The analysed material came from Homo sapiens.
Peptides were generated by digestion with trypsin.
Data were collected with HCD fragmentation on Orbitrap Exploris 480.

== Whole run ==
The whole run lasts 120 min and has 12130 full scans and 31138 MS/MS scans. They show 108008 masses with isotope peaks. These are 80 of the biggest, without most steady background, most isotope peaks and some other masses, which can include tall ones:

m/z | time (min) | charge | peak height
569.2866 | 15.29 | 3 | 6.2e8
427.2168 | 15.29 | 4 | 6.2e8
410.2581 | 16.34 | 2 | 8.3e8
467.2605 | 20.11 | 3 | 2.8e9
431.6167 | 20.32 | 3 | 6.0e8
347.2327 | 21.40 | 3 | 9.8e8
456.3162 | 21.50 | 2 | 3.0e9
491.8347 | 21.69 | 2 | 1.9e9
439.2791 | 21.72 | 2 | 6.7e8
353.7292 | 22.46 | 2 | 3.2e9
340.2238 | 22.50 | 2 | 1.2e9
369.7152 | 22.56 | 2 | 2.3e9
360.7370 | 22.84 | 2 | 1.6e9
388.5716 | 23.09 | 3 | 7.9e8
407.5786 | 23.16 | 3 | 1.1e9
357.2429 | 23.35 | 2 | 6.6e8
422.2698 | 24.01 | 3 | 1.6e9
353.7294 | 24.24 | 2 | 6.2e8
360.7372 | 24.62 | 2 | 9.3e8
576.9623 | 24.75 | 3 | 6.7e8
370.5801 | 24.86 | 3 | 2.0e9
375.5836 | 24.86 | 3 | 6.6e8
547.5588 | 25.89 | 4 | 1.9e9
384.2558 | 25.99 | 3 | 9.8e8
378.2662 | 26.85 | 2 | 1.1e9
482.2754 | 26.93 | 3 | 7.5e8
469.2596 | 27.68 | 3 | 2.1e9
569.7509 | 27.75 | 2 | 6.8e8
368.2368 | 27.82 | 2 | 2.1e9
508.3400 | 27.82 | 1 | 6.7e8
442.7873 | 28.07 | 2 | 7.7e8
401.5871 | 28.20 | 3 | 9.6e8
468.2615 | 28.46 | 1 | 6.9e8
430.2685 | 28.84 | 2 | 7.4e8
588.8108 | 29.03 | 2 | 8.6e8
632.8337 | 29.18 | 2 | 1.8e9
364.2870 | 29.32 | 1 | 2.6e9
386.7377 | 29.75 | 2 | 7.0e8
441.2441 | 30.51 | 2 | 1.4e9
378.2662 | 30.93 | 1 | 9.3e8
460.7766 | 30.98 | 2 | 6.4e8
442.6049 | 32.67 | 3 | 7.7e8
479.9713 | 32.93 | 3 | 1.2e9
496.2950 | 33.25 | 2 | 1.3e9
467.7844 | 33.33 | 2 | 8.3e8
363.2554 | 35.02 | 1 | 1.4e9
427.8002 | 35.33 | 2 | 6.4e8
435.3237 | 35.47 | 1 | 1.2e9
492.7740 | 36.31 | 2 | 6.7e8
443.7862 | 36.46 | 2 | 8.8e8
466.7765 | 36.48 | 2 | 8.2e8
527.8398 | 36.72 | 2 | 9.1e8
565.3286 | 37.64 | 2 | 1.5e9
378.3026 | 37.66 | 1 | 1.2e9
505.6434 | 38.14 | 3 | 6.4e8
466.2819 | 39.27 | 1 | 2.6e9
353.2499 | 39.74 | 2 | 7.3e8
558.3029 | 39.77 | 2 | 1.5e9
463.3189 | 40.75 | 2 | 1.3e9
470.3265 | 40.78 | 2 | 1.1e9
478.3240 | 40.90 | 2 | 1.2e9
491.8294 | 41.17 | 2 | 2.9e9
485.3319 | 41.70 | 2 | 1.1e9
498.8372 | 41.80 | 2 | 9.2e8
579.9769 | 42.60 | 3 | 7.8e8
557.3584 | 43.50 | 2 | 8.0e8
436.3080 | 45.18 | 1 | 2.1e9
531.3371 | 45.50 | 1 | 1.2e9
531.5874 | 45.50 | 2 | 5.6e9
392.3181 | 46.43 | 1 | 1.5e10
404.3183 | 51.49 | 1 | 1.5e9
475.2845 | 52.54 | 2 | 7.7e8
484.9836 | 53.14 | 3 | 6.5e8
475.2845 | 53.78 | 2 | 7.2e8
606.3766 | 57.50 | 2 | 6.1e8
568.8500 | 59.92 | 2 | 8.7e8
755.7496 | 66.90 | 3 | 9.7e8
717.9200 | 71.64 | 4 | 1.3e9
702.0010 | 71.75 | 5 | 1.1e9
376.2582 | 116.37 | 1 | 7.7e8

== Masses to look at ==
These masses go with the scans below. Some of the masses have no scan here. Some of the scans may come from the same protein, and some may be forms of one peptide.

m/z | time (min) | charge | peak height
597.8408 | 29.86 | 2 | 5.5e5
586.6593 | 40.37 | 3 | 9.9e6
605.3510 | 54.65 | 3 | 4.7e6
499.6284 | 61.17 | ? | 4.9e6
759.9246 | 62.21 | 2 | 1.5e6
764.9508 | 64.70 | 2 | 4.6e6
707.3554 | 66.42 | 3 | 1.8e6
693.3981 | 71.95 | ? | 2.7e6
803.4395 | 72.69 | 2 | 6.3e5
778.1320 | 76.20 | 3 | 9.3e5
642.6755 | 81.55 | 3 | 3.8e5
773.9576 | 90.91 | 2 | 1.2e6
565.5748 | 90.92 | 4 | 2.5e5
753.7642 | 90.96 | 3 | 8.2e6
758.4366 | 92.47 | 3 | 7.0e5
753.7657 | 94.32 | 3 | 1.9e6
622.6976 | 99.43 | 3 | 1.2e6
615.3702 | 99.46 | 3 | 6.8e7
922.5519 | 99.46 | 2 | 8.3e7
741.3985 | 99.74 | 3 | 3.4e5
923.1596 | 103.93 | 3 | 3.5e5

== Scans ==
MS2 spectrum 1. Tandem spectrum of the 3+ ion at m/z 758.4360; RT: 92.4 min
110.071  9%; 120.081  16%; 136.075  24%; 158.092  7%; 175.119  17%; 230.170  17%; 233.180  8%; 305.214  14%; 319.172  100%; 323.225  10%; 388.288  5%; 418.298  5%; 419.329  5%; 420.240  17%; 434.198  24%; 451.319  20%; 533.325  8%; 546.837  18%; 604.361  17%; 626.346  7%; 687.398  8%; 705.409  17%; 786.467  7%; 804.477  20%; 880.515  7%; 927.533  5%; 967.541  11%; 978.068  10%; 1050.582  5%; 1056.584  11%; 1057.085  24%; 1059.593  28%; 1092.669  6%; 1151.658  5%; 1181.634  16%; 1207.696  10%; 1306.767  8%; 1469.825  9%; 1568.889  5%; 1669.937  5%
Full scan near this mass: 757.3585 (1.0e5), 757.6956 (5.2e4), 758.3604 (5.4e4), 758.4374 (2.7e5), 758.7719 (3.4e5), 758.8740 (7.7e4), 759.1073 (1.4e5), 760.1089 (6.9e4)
Ranked matches: unidentified

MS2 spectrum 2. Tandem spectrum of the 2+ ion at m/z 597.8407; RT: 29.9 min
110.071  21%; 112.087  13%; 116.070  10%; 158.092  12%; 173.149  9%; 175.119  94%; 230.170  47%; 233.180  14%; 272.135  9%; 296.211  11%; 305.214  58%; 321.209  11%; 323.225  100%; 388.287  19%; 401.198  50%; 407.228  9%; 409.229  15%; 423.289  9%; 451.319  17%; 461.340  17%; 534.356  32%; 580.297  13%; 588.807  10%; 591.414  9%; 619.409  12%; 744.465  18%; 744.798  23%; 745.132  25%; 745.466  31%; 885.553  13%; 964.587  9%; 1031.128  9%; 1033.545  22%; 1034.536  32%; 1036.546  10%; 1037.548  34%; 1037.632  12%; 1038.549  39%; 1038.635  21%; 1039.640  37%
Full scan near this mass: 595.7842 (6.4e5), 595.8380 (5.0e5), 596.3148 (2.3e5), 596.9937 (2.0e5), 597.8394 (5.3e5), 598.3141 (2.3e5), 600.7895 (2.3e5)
Ranked matches:
1. [TMTpro]-TQTSALNR (60%)
From: Rootletin (CROCC, Q5TZA2), if the peptide is right
Marked peaks: 175.12: y1 | 158.09: y1-NH3 | 272.14: y2-NH3 | 112.09: R-NH3 immonium | 305.21: whole tag

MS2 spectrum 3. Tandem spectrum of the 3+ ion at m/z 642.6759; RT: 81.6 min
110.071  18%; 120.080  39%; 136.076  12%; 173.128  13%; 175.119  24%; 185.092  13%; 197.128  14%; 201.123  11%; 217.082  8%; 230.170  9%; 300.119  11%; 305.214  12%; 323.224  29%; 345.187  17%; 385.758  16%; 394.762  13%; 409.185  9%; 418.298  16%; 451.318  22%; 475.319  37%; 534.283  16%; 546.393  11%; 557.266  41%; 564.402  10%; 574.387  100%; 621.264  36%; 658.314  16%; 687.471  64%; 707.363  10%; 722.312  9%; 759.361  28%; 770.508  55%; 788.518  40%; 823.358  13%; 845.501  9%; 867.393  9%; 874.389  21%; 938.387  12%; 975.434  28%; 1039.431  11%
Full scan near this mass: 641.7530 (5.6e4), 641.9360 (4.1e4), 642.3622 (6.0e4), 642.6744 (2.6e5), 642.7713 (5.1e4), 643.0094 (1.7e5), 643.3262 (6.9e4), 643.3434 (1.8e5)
Ranked matches:
1. [TMTpro]-LGVLTVTDTTPDSM[Oxidation]R (99%)
From: Tenascin-X (TNXB, P22105) (or a close relative)
Marked peaks: 175.12: y1 | 409.19: y3 | 621.26: y5 | 722.31: y6 | 823.36: y7 | 938.39: y8 | 1039.43: y9 | 418.30: b1 | 475.32: b2 | 574.39: b3 | 687.47: b4 | 788.52: b5 | 345.19: y3-CH4SO | 557.27: y5-CH4SO | 658.31: y6-CH4SO | 759.36: y7-CH4SO | 874.39: y8-CH4SO | 975.43: y9-CH4SO | 770.51: b5-H2O | 546.39: a3 | 173.13: int(TV-CO) | 201.12: int(TV) | 217.08: int(TD) | 300.12: int(PDS) | 305.21: whole tag

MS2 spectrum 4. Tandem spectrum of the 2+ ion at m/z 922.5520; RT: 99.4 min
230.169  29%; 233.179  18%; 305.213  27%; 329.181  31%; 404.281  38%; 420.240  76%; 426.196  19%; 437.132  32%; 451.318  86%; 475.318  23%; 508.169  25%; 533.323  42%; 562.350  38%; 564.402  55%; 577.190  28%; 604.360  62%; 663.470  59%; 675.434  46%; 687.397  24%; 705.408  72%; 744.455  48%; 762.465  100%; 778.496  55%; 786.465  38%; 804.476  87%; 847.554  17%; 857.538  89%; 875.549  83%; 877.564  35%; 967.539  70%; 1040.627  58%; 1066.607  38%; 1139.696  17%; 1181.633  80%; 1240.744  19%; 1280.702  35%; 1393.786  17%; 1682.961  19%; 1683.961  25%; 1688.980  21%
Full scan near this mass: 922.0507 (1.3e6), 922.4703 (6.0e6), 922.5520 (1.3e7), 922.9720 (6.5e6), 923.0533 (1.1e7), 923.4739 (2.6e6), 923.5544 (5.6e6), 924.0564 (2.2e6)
Ranked matches:
1. [TMTpro]-DLATVYVDVLK[TMTpro] (99%)
From: Apolipoprotein A-I (APOA1, P02647)
Marked peaks: 451.32: y1 | 564.40: y2 | 663.47: y3 | 778.50: y4 | 877.56: y5 | 1040.63: y6 | 1139.70: y7 | 1240.74: y8 | 420.24: b1 | 533.32: b2 | 604.36: b3 | 705.41: b4 | 804.48: b5 | 967.54: b6 | 1066.61: b7 | 1181.63: b8 | 1280.70: b9 | 1393.79: b10 | 687.40: b4-H2O | 786.47: b5-H2O | 305.21: whole tag

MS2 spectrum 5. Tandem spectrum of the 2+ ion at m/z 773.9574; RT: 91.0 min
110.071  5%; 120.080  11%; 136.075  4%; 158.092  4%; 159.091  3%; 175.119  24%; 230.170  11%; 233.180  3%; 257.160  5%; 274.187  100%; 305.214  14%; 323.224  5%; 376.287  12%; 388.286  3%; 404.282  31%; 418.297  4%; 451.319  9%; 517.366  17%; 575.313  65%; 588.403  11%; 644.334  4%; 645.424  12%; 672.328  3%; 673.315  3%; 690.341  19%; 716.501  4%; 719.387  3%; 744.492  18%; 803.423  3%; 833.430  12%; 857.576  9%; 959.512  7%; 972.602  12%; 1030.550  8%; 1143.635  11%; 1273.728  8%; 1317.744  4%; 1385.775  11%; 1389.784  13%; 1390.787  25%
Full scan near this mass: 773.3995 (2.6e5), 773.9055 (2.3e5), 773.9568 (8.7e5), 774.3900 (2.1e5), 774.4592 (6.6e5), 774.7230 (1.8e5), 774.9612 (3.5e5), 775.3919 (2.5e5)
Ranked matches:
1. [TMTpro]-VLAGVLDSVDVR (99%)
From: Carbohydrate sulfotransferase 14 (CHST14, Q8NCH0)
Marked peaks: 175.12: y1 | 274.19: y2 | 575.31: y5 | 690.34: y6 | 803.42: y7 | 959.51: y9 | 1030.55: y10 | 1143.64: y11 | 404.28: b1 | 517.37: b2 | 588.40: b3 | 645.42: b4 | 744.49: b5 | 857.58: b6 | 972.60: b7 | 1273.73: b10 | 158.09: y1-NH3 | 257.16: y2-NH3 | 672.33: y6-H2O | 673.32: y6-NH3 | 376.29: a1 | 716.50: a5 | 305.21: whole tag

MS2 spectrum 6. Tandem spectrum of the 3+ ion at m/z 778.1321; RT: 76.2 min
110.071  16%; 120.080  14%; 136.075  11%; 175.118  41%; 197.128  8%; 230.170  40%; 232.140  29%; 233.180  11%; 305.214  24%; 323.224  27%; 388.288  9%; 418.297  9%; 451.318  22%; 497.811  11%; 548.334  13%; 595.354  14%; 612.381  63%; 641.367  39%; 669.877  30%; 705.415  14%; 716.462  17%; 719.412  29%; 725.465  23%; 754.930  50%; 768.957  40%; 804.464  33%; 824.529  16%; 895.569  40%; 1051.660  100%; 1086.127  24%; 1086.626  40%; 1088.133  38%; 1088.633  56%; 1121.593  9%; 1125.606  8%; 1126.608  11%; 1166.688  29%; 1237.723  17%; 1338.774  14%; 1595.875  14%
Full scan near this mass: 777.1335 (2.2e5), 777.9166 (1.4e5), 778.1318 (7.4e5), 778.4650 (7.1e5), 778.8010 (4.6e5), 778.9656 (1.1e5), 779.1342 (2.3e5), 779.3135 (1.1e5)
Ranked matches:
1. [TMTpro]-K[TMTpro]EQTADGVAVIPVLQR (99%)
From: ADP-sugar pyrophosphatase (NUDT5, Q9UKK9)
Marked peaks: 175.12: y1 | 612.38: y5 | 725.47: y6 | 824.53: y7 | 895.57: y8 | 1051.66: y10 | 1237.72: y12 | 1595.88: y15 | 497.81: b3++ | 548.33: b4++ | 641.37: b6++ | 669.88: b7++ | 719.41: b8++ | 754.93: b9++ | 804.46: b10++ | 595.35: y5-NH3 | 1166.69: precursor++ | 197.13: int(PV) | 305.21: whole tag

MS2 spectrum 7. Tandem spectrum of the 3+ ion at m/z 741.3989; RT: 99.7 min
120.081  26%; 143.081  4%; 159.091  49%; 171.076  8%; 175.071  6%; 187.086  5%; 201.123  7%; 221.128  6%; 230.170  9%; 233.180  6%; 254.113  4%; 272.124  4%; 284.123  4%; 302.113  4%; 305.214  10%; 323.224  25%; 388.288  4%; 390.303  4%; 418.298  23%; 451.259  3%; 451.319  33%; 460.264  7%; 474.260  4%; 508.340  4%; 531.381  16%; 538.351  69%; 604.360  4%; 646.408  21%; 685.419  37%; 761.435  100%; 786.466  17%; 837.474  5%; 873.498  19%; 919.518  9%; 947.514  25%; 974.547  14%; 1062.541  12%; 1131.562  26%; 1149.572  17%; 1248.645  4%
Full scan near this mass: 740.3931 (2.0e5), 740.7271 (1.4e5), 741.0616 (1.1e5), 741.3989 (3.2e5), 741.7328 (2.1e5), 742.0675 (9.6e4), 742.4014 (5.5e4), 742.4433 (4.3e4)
Ranked matches:
1. [TMTpro]-LLDN[Deamidated]WDSVTSTFSK[TMTpro] (99%)
From: Apolipoprotein A-I (APOA1, P02647)
Marked peaks: 451.32: y1 | 538.35: y2 | 685.42: y3 | 786.47: y4 | 873.50: y5 | 974.55: y6 | 418.30: b1 | 531.38: b2 | 646.41: b3 | 761.44: b4 | 947.51: b5 | 1062.54: b6 | 1149.57: b7 | 1248.65: b8 | 1131.56: b7-H2O | 390.30: a1 | 919.52: a5 | 201.12: int(VT) | 302.11: int(N[Deamidated]W) | 120.08: F immonium | 159.09: W immonium | 305.21: whole tag

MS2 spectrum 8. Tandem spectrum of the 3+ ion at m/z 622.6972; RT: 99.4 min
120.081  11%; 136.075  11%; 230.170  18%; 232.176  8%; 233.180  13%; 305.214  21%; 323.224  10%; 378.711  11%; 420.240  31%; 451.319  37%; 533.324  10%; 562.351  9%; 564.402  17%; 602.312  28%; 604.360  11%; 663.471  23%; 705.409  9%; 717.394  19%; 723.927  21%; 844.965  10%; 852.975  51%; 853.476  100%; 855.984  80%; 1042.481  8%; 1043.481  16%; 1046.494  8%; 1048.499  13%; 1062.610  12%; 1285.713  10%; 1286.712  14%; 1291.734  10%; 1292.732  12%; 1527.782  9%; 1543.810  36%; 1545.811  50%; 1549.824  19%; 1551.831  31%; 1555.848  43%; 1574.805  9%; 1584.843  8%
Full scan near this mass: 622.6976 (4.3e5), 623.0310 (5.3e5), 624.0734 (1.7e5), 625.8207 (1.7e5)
Compared with scan 4, this peptide measures about 21.98 Da heavier. Recurring here: scan 4's b1, b2, b3, b4, y1, y2 and y3. Shifted by that mass: that scan's y6 to 1062.61.
Ranked matches:
1. [TMTpro]-DLATVYVDVLK[TMTpro], carrying a sodium ion in place of a proton (+21.982 Da) at an undetermined site (90%)
From: Apolipoprotein A-I (APOA1, P02647)
Marked peaks: 451.32: y1 | 564.40: y2 | 663.47: y3 | 1062.61: y6 | 723.93: y10++ | 420.24: b1 | 533.32: b2 | 604.36: b3 | 705.41: b4 | 136.08: Y immonium | 305.21: whole tag

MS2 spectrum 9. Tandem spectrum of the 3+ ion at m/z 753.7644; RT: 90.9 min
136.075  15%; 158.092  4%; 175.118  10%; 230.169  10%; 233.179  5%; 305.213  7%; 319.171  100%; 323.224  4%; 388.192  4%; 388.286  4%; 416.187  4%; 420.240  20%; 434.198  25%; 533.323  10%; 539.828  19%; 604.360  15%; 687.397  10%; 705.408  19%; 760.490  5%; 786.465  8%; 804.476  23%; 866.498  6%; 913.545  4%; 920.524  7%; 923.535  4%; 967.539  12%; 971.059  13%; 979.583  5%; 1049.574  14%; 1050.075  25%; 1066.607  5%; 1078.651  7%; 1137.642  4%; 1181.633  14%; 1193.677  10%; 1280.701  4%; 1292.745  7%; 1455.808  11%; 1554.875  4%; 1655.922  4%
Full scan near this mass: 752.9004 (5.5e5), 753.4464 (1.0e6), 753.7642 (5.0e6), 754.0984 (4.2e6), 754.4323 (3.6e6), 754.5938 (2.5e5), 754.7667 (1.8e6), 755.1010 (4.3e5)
Against scan 4, the neutral mass is about 415.18 Da heavier. Shared peaks include scan 4's b2, b3, b4, b5, b6, b7, b8 and b9. Moved by the same mass: that scan's y1 to 866.50 (y5 here), y2 to 979.58 (y6 here), y3 to 1078.65 (y7 here), y4 to 1193.68 (y8 here), y5 to 1292.75 (y9 here).
Ranked matches:
1. [TMTpro]-DLATVYVDVLK[TMTpro]DSGR (99%)
From: Apolipoprotein A-I (APOA1, P02647)
Marked peaks: 175.12: y1 | 319.17: y3 | 434.20: y4 | 866.50: y5 | 979.58: y6 | 1078.65: y7 | 539.83: y7++ | 1193.68: y8 | 1292.75: y9 | 1455.81: y10 | 1554.88: y11 | 1655.92: y12 | 920.52: y14++ | 420.24: b1 | 533.32: b2 | 604.36: b3 | 705.41: b4 | 804.48: b5 | 967.54: b6 | 1066.61: b7 | 1181.63: b8 | 1280.70: b9 | 913.55: b11++ | 971.06: b12++ | 158.09: y1-NH3 | 416.19: y4-H2O | 687.40: b4-H2O | 786.47: b5-H2O | 760.49: int(DVLK[TMTpro]) | 136.08: Y immonium | 305.21: whole tag

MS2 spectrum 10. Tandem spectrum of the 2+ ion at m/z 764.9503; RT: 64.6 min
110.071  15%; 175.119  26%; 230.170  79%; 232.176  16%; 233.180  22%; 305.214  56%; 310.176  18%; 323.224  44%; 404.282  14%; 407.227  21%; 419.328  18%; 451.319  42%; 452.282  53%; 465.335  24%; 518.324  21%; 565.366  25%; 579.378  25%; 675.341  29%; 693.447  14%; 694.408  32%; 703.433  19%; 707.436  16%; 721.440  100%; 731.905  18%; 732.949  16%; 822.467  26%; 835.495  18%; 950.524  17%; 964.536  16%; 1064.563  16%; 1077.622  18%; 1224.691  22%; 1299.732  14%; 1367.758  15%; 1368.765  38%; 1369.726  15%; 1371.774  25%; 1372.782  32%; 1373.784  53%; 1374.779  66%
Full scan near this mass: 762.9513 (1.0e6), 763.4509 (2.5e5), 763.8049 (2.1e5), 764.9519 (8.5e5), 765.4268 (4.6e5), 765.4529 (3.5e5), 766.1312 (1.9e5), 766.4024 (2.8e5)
Ranked matches:
1. [TMTpro]-FIQEQQK[TMTpro] (30%)
2. [TMTpro]-IFQEQQK[TMTpro] (10%)
3. [TMTpro]-LFQEQQK[TMTpro] (10%)
Marked peaks for the leading candidate: 451.32: y1 | 579.38: y2 | 707.44: y3 | 964.54: y5 | 1077.62: y6 | 452.28: b1 | 565.37: b2 | 822.47: b4 | 950.52: b5 | 305.21: whole tag

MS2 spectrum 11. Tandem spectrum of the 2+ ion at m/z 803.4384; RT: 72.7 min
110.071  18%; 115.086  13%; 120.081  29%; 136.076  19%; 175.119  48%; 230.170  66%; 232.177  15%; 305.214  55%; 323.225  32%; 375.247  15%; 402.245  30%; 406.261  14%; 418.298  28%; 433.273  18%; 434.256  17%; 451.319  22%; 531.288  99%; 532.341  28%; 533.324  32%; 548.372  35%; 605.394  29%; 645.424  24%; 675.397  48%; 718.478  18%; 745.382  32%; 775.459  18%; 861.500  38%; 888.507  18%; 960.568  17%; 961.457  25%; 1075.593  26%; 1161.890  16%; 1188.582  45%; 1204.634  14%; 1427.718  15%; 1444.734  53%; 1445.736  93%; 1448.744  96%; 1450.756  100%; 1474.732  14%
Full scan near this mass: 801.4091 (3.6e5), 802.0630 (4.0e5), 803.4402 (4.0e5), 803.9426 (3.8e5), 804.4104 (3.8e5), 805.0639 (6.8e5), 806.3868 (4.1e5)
Ranked matches:
1. [TMTpro]-LNISEVDEQVR (99%)
From: AMP deaminase 3 (AMPD3, Q01432)
Marked peaks: 175.12: y1 | 402.25: y3 | 531.29: y4 | 745.38: y6 | 961.46: y8 | 1188.58: y10 | 418.30: b1 | 532.34: b2 | 645.42: b3 | 861.50: b5 | 960.57: b6 | 1075.59: b7 | 1204.63: b8 | 305.21: whole tag

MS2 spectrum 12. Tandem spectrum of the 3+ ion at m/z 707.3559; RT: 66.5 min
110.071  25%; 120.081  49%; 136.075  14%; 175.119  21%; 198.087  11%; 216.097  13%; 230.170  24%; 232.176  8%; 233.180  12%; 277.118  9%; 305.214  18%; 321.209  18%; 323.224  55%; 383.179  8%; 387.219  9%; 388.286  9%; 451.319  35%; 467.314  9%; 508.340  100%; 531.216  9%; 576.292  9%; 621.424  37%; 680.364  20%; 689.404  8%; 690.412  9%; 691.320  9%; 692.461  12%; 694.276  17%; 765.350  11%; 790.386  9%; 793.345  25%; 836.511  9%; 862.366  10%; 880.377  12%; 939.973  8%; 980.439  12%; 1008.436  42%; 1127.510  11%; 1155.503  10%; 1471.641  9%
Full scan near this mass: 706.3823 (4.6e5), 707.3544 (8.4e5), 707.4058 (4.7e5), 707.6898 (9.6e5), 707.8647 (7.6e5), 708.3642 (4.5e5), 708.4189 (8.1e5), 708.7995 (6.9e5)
Ranked matches:
1. DSGRDYVSQFEGSALGK[TMTpro] (99%)
From: Apolipoprotein A-I (APOA1, P02647)
Marked peaks: 451.32: y1 | 508.34: y2 | 621.42: y3 | 692.46: y4 | 836.51: y6 | 531.22: b5 | 694.28: b6 | 793.35: b7 | 880.38: b8 | 1008.44: b9 | 1155.50: b10 | 862.37: b8-H2O | 765.35: a7 | 980.44: a9 | 1127.51: a10 | 198.09: int(SQ-H2O) | 216.10: int(SQ) | 277.12: int(FE) | 120.08: F immonium | 136.08: Y immonium | 305.21: whole tag

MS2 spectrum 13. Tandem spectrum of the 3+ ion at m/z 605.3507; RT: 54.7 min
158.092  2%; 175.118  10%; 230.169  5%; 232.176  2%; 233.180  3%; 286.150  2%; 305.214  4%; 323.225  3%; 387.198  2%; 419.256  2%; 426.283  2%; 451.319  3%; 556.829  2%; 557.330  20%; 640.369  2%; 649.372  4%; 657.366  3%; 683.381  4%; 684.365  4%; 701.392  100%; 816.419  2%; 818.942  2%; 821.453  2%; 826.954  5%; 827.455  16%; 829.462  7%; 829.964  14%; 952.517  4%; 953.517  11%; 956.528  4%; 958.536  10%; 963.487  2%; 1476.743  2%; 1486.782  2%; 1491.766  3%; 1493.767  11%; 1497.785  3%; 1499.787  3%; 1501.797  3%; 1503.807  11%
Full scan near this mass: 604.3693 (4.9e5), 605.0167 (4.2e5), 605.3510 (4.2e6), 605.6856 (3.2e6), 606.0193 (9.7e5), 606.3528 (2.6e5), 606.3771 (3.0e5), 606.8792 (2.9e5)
Ranked matches:
1. [TMTpro]-NK[TMTpro]FDPSLTQR (99%)
From: Alpha-2-antiplasmin (SERPINF2, P08697)
Marked peaks: 175.12: y1 | 701.39: y6 | 816.42: y7 | 963.49: y8 | 419.26: b1 | 426.28: b2++ | 557.33: b4++ | 649.37: b6++ | 158.09: y1-NH3 | 286.15: y2-NH3 | 387.20: y3-NH3 | 683.38: y6-H2O | 684.37: y6-NH3 | 640.37: b6-H2O++ | 305.21: whole tag

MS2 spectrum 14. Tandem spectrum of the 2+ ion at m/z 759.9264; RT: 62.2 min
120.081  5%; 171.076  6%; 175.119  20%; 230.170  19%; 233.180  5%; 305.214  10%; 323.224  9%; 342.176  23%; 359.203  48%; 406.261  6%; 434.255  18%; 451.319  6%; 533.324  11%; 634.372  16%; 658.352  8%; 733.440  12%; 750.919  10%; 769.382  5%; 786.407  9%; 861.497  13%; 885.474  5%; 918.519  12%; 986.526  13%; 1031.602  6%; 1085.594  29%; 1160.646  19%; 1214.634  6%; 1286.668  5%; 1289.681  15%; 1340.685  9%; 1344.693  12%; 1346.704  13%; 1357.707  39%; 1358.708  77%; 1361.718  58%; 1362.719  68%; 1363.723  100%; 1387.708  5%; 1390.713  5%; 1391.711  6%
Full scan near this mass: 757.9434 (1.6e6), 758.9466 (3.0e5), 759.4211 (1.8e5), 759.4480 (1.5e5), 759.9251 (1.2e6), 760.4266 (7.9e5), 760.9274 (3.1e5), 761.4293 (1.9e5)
Ranked matches:
1. [TMTpro]-EVTVQGLEPSR (99%)
From: Tenascin-X (TNXB, P22105)
Marked peaks: 175.12: y1 | 359.20: y3 | 658.35: y6 | 786.41: y7 | 885.47: y8 | 986.53: y9 | 1085.59: y10 | 434.26: b1 | 533.32: b2 | 634.37: b3 | 733.44: b4 | 861.50: b5 | 918.52: b6 | 1031.60: b7 | 1160.65: b8 | 342.18: y3-NH3 | 769.38: y7-NH3 | 406.26: a1 | 750.92: precursor-H2O++ | 305.21: whole tag

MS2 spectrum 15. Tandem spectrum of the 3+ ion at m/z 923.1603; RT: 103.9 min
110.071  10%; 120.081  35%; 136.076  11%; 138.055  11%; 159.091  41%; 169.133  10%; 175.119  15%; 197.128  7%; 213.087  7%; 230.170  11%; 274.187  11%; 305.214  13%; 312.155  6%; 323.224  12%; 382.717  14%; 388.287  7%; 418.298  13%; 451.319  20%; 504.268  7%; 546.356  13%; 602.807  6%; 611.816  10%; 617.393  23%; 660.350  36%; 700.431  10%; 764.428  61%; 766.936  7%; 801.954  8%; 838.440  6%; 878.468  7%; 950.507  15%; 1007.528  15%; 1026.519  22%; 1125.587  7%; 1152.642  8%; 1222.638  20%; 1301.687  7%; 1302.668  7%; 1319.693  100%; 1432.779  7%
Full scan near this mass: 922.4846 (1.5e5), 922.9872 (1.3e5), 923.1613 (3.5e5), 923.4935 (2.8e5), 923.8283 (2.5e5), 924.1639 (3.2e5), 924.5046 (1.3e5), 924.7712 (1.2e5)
Ranked matches:
1. [TMTpro]-LQAM[Oxidation]WGQSLLPPVSTSFTTGGLR (99%)
From: Tenascin-X (TNXB, P22105)
Marked peaks: 175.12: y1 | 838.44: y8 | 1026.52: y10 | 1125.59: y11 | 1319.69: y13 | 660.35: y13++ | 1432.78: y14 | 418.30: b1 | 546.36: b2 | 617.39: b3 | 764.43: b4 | 950.51: b5 | 1007.53: b6 | 1301.69: y13-H2O | 1302.67: y13-NH3 | 700.43: b4-CH4SO | 169.13: int(PV-CO) | 197.13: int(PV) | 120.08: F immonium | 159.09: W immonium | 305.21: whole tag

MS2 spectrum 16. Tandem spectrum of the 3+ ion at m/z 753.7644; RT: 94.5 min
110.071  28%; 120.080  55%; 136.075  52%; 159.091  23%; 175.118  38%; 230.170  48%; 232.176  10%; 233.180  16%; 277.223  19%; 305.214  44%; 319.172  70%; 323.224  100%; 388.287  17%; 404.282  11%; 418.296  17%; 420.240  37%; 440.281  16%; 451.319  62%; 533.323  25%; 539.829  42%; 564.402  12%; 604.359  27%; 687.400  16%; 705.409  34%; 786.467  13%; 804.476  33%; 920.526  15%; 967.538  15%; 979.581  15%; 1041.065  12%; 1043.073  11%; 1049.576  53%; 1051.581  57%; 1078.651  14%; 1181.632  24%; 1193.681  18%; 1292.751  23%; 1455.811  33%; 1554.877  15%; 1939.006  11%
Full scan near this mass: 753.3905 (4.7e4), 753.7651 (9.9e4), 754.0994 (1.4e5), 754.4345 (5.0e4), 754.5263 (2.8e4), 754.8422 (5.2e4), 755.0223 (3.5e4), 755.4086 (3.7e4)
The same precursor as scan 9, but 4 min later. Shared peaks include that scan's y6, y7, y7++, y8, y9, y10, y11 and y14++.
Ranked matches:
1. [TMTpro]-DLATVYVDVLK[TMTpro]DSGR (99%)
From: Apolipoprotein A-I (APOA1, P02647)
Marked peaks: 175.12: y1 | 319.17: y3 | 979.58: y6 | 1078.65: y7 | 539.83: y7++ | 1193.68: y8 | 1292.75: y9 | 1455.81: y10 | 1554.88: y11 | 920.53: y14++ | 420.24: b1 | 533.32: b2 | 604.36: b3 | 705.41: b4 | 804.48: b5 | 967.54: b6 | 1181.63: b8 | 687.40: b4-H2O | 786.47: b5-H2O | 136.08: Y immonium | 305.21: whole tag

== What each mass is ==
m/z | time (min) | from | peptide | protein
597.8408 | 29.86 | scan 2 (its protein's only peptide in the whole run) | [TMTpro]-TQTSALNR (uncertain) | CROCC, if the peptide is right (rests on one peptide)
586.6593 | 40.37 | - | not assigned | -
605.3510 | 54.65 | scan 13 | [TMTpro]-NK[TMTpro]FDPSLTQR | SERPINF2
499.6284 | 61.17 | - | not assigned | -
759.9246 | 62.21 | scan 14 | [TMTpro]-EVTVQGLEPSR | TNXB
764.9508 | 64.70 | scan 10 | [TMTpro]-FIQEQQK[TMTpro] (only a guess) | -
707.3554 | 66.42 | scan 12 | DSGRDYVSQFEGSALGK[TMTpro] | APOA1
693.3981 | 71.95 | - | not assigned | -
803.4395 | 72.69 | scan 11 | [TMTpro]-LNISEVDEQVR | AMPD3
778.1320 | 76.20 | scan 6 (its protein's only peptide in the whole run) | [TMTpro]-K[TMTpro]EQTADGVAVIPVLQR | NUDT5 (rests on one peptide)
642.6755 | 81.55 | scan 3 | [TMTpro]-LGVLTVTDTTPDSM[Oxidation]R | TNXB (or a close relative)
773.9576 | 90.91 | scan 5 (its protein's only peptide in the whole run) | [TMTpro]-VLAGVLDSVDVR | CHST14 (rests on one peptide)
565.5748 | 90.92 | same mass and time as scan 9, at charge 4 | [TMTpro]-DLATVYVDVLK[TMTpro]DSGR | APOA1
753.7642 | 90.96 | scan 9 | [TMTpro]-DLATVYVDVLK[TMTpro]DSGR | APOA1
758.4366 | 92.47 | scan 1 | not assigned | -
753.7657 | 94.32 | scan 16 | [TMTpro]-DLATVYVDVLK[TMTpro]DSGR | APOA1
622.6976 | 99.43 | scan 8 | [TMTpro]-DLATVYVDVLK[TMTpro] and a sodium ion in place of a proton (+21.982 Da), position not fixed by the fragments | APOA1
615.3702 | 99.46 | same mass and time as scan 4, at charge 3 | [TMTpro]-DLATVYVDVLK[TMTpro] | APOA1
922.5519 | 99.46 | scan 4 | [TMTpro]-DLATVYVDVLK[TMTpro] | APOA1
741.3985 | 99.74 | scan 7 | [TMTpro]-LLDN[Deamidated]WDSVTSTFSK[TMTpro] | APOA1
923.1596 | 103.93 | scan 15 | [TMTpro]-LQAM[Oxidation]WGQSLLPPVSTSFTTGGLR | TNXB

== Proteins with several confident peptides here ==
- Scans 3, 14 and 15: 3 peptides of Tenascin-X (TNXB, P22105). These scans cover residues 3407-3417, 3559-3573 and 4001-4023 of its 4244 residues. 1 of the peptides could also come from a close relative.
- Scans 4, 7, 8, 9, 12 and 16: 4 peptides of Apolipoprotein A-I (APOA1, P02647). These scans cover residues 37-64 and 70-83 of its 267 residues.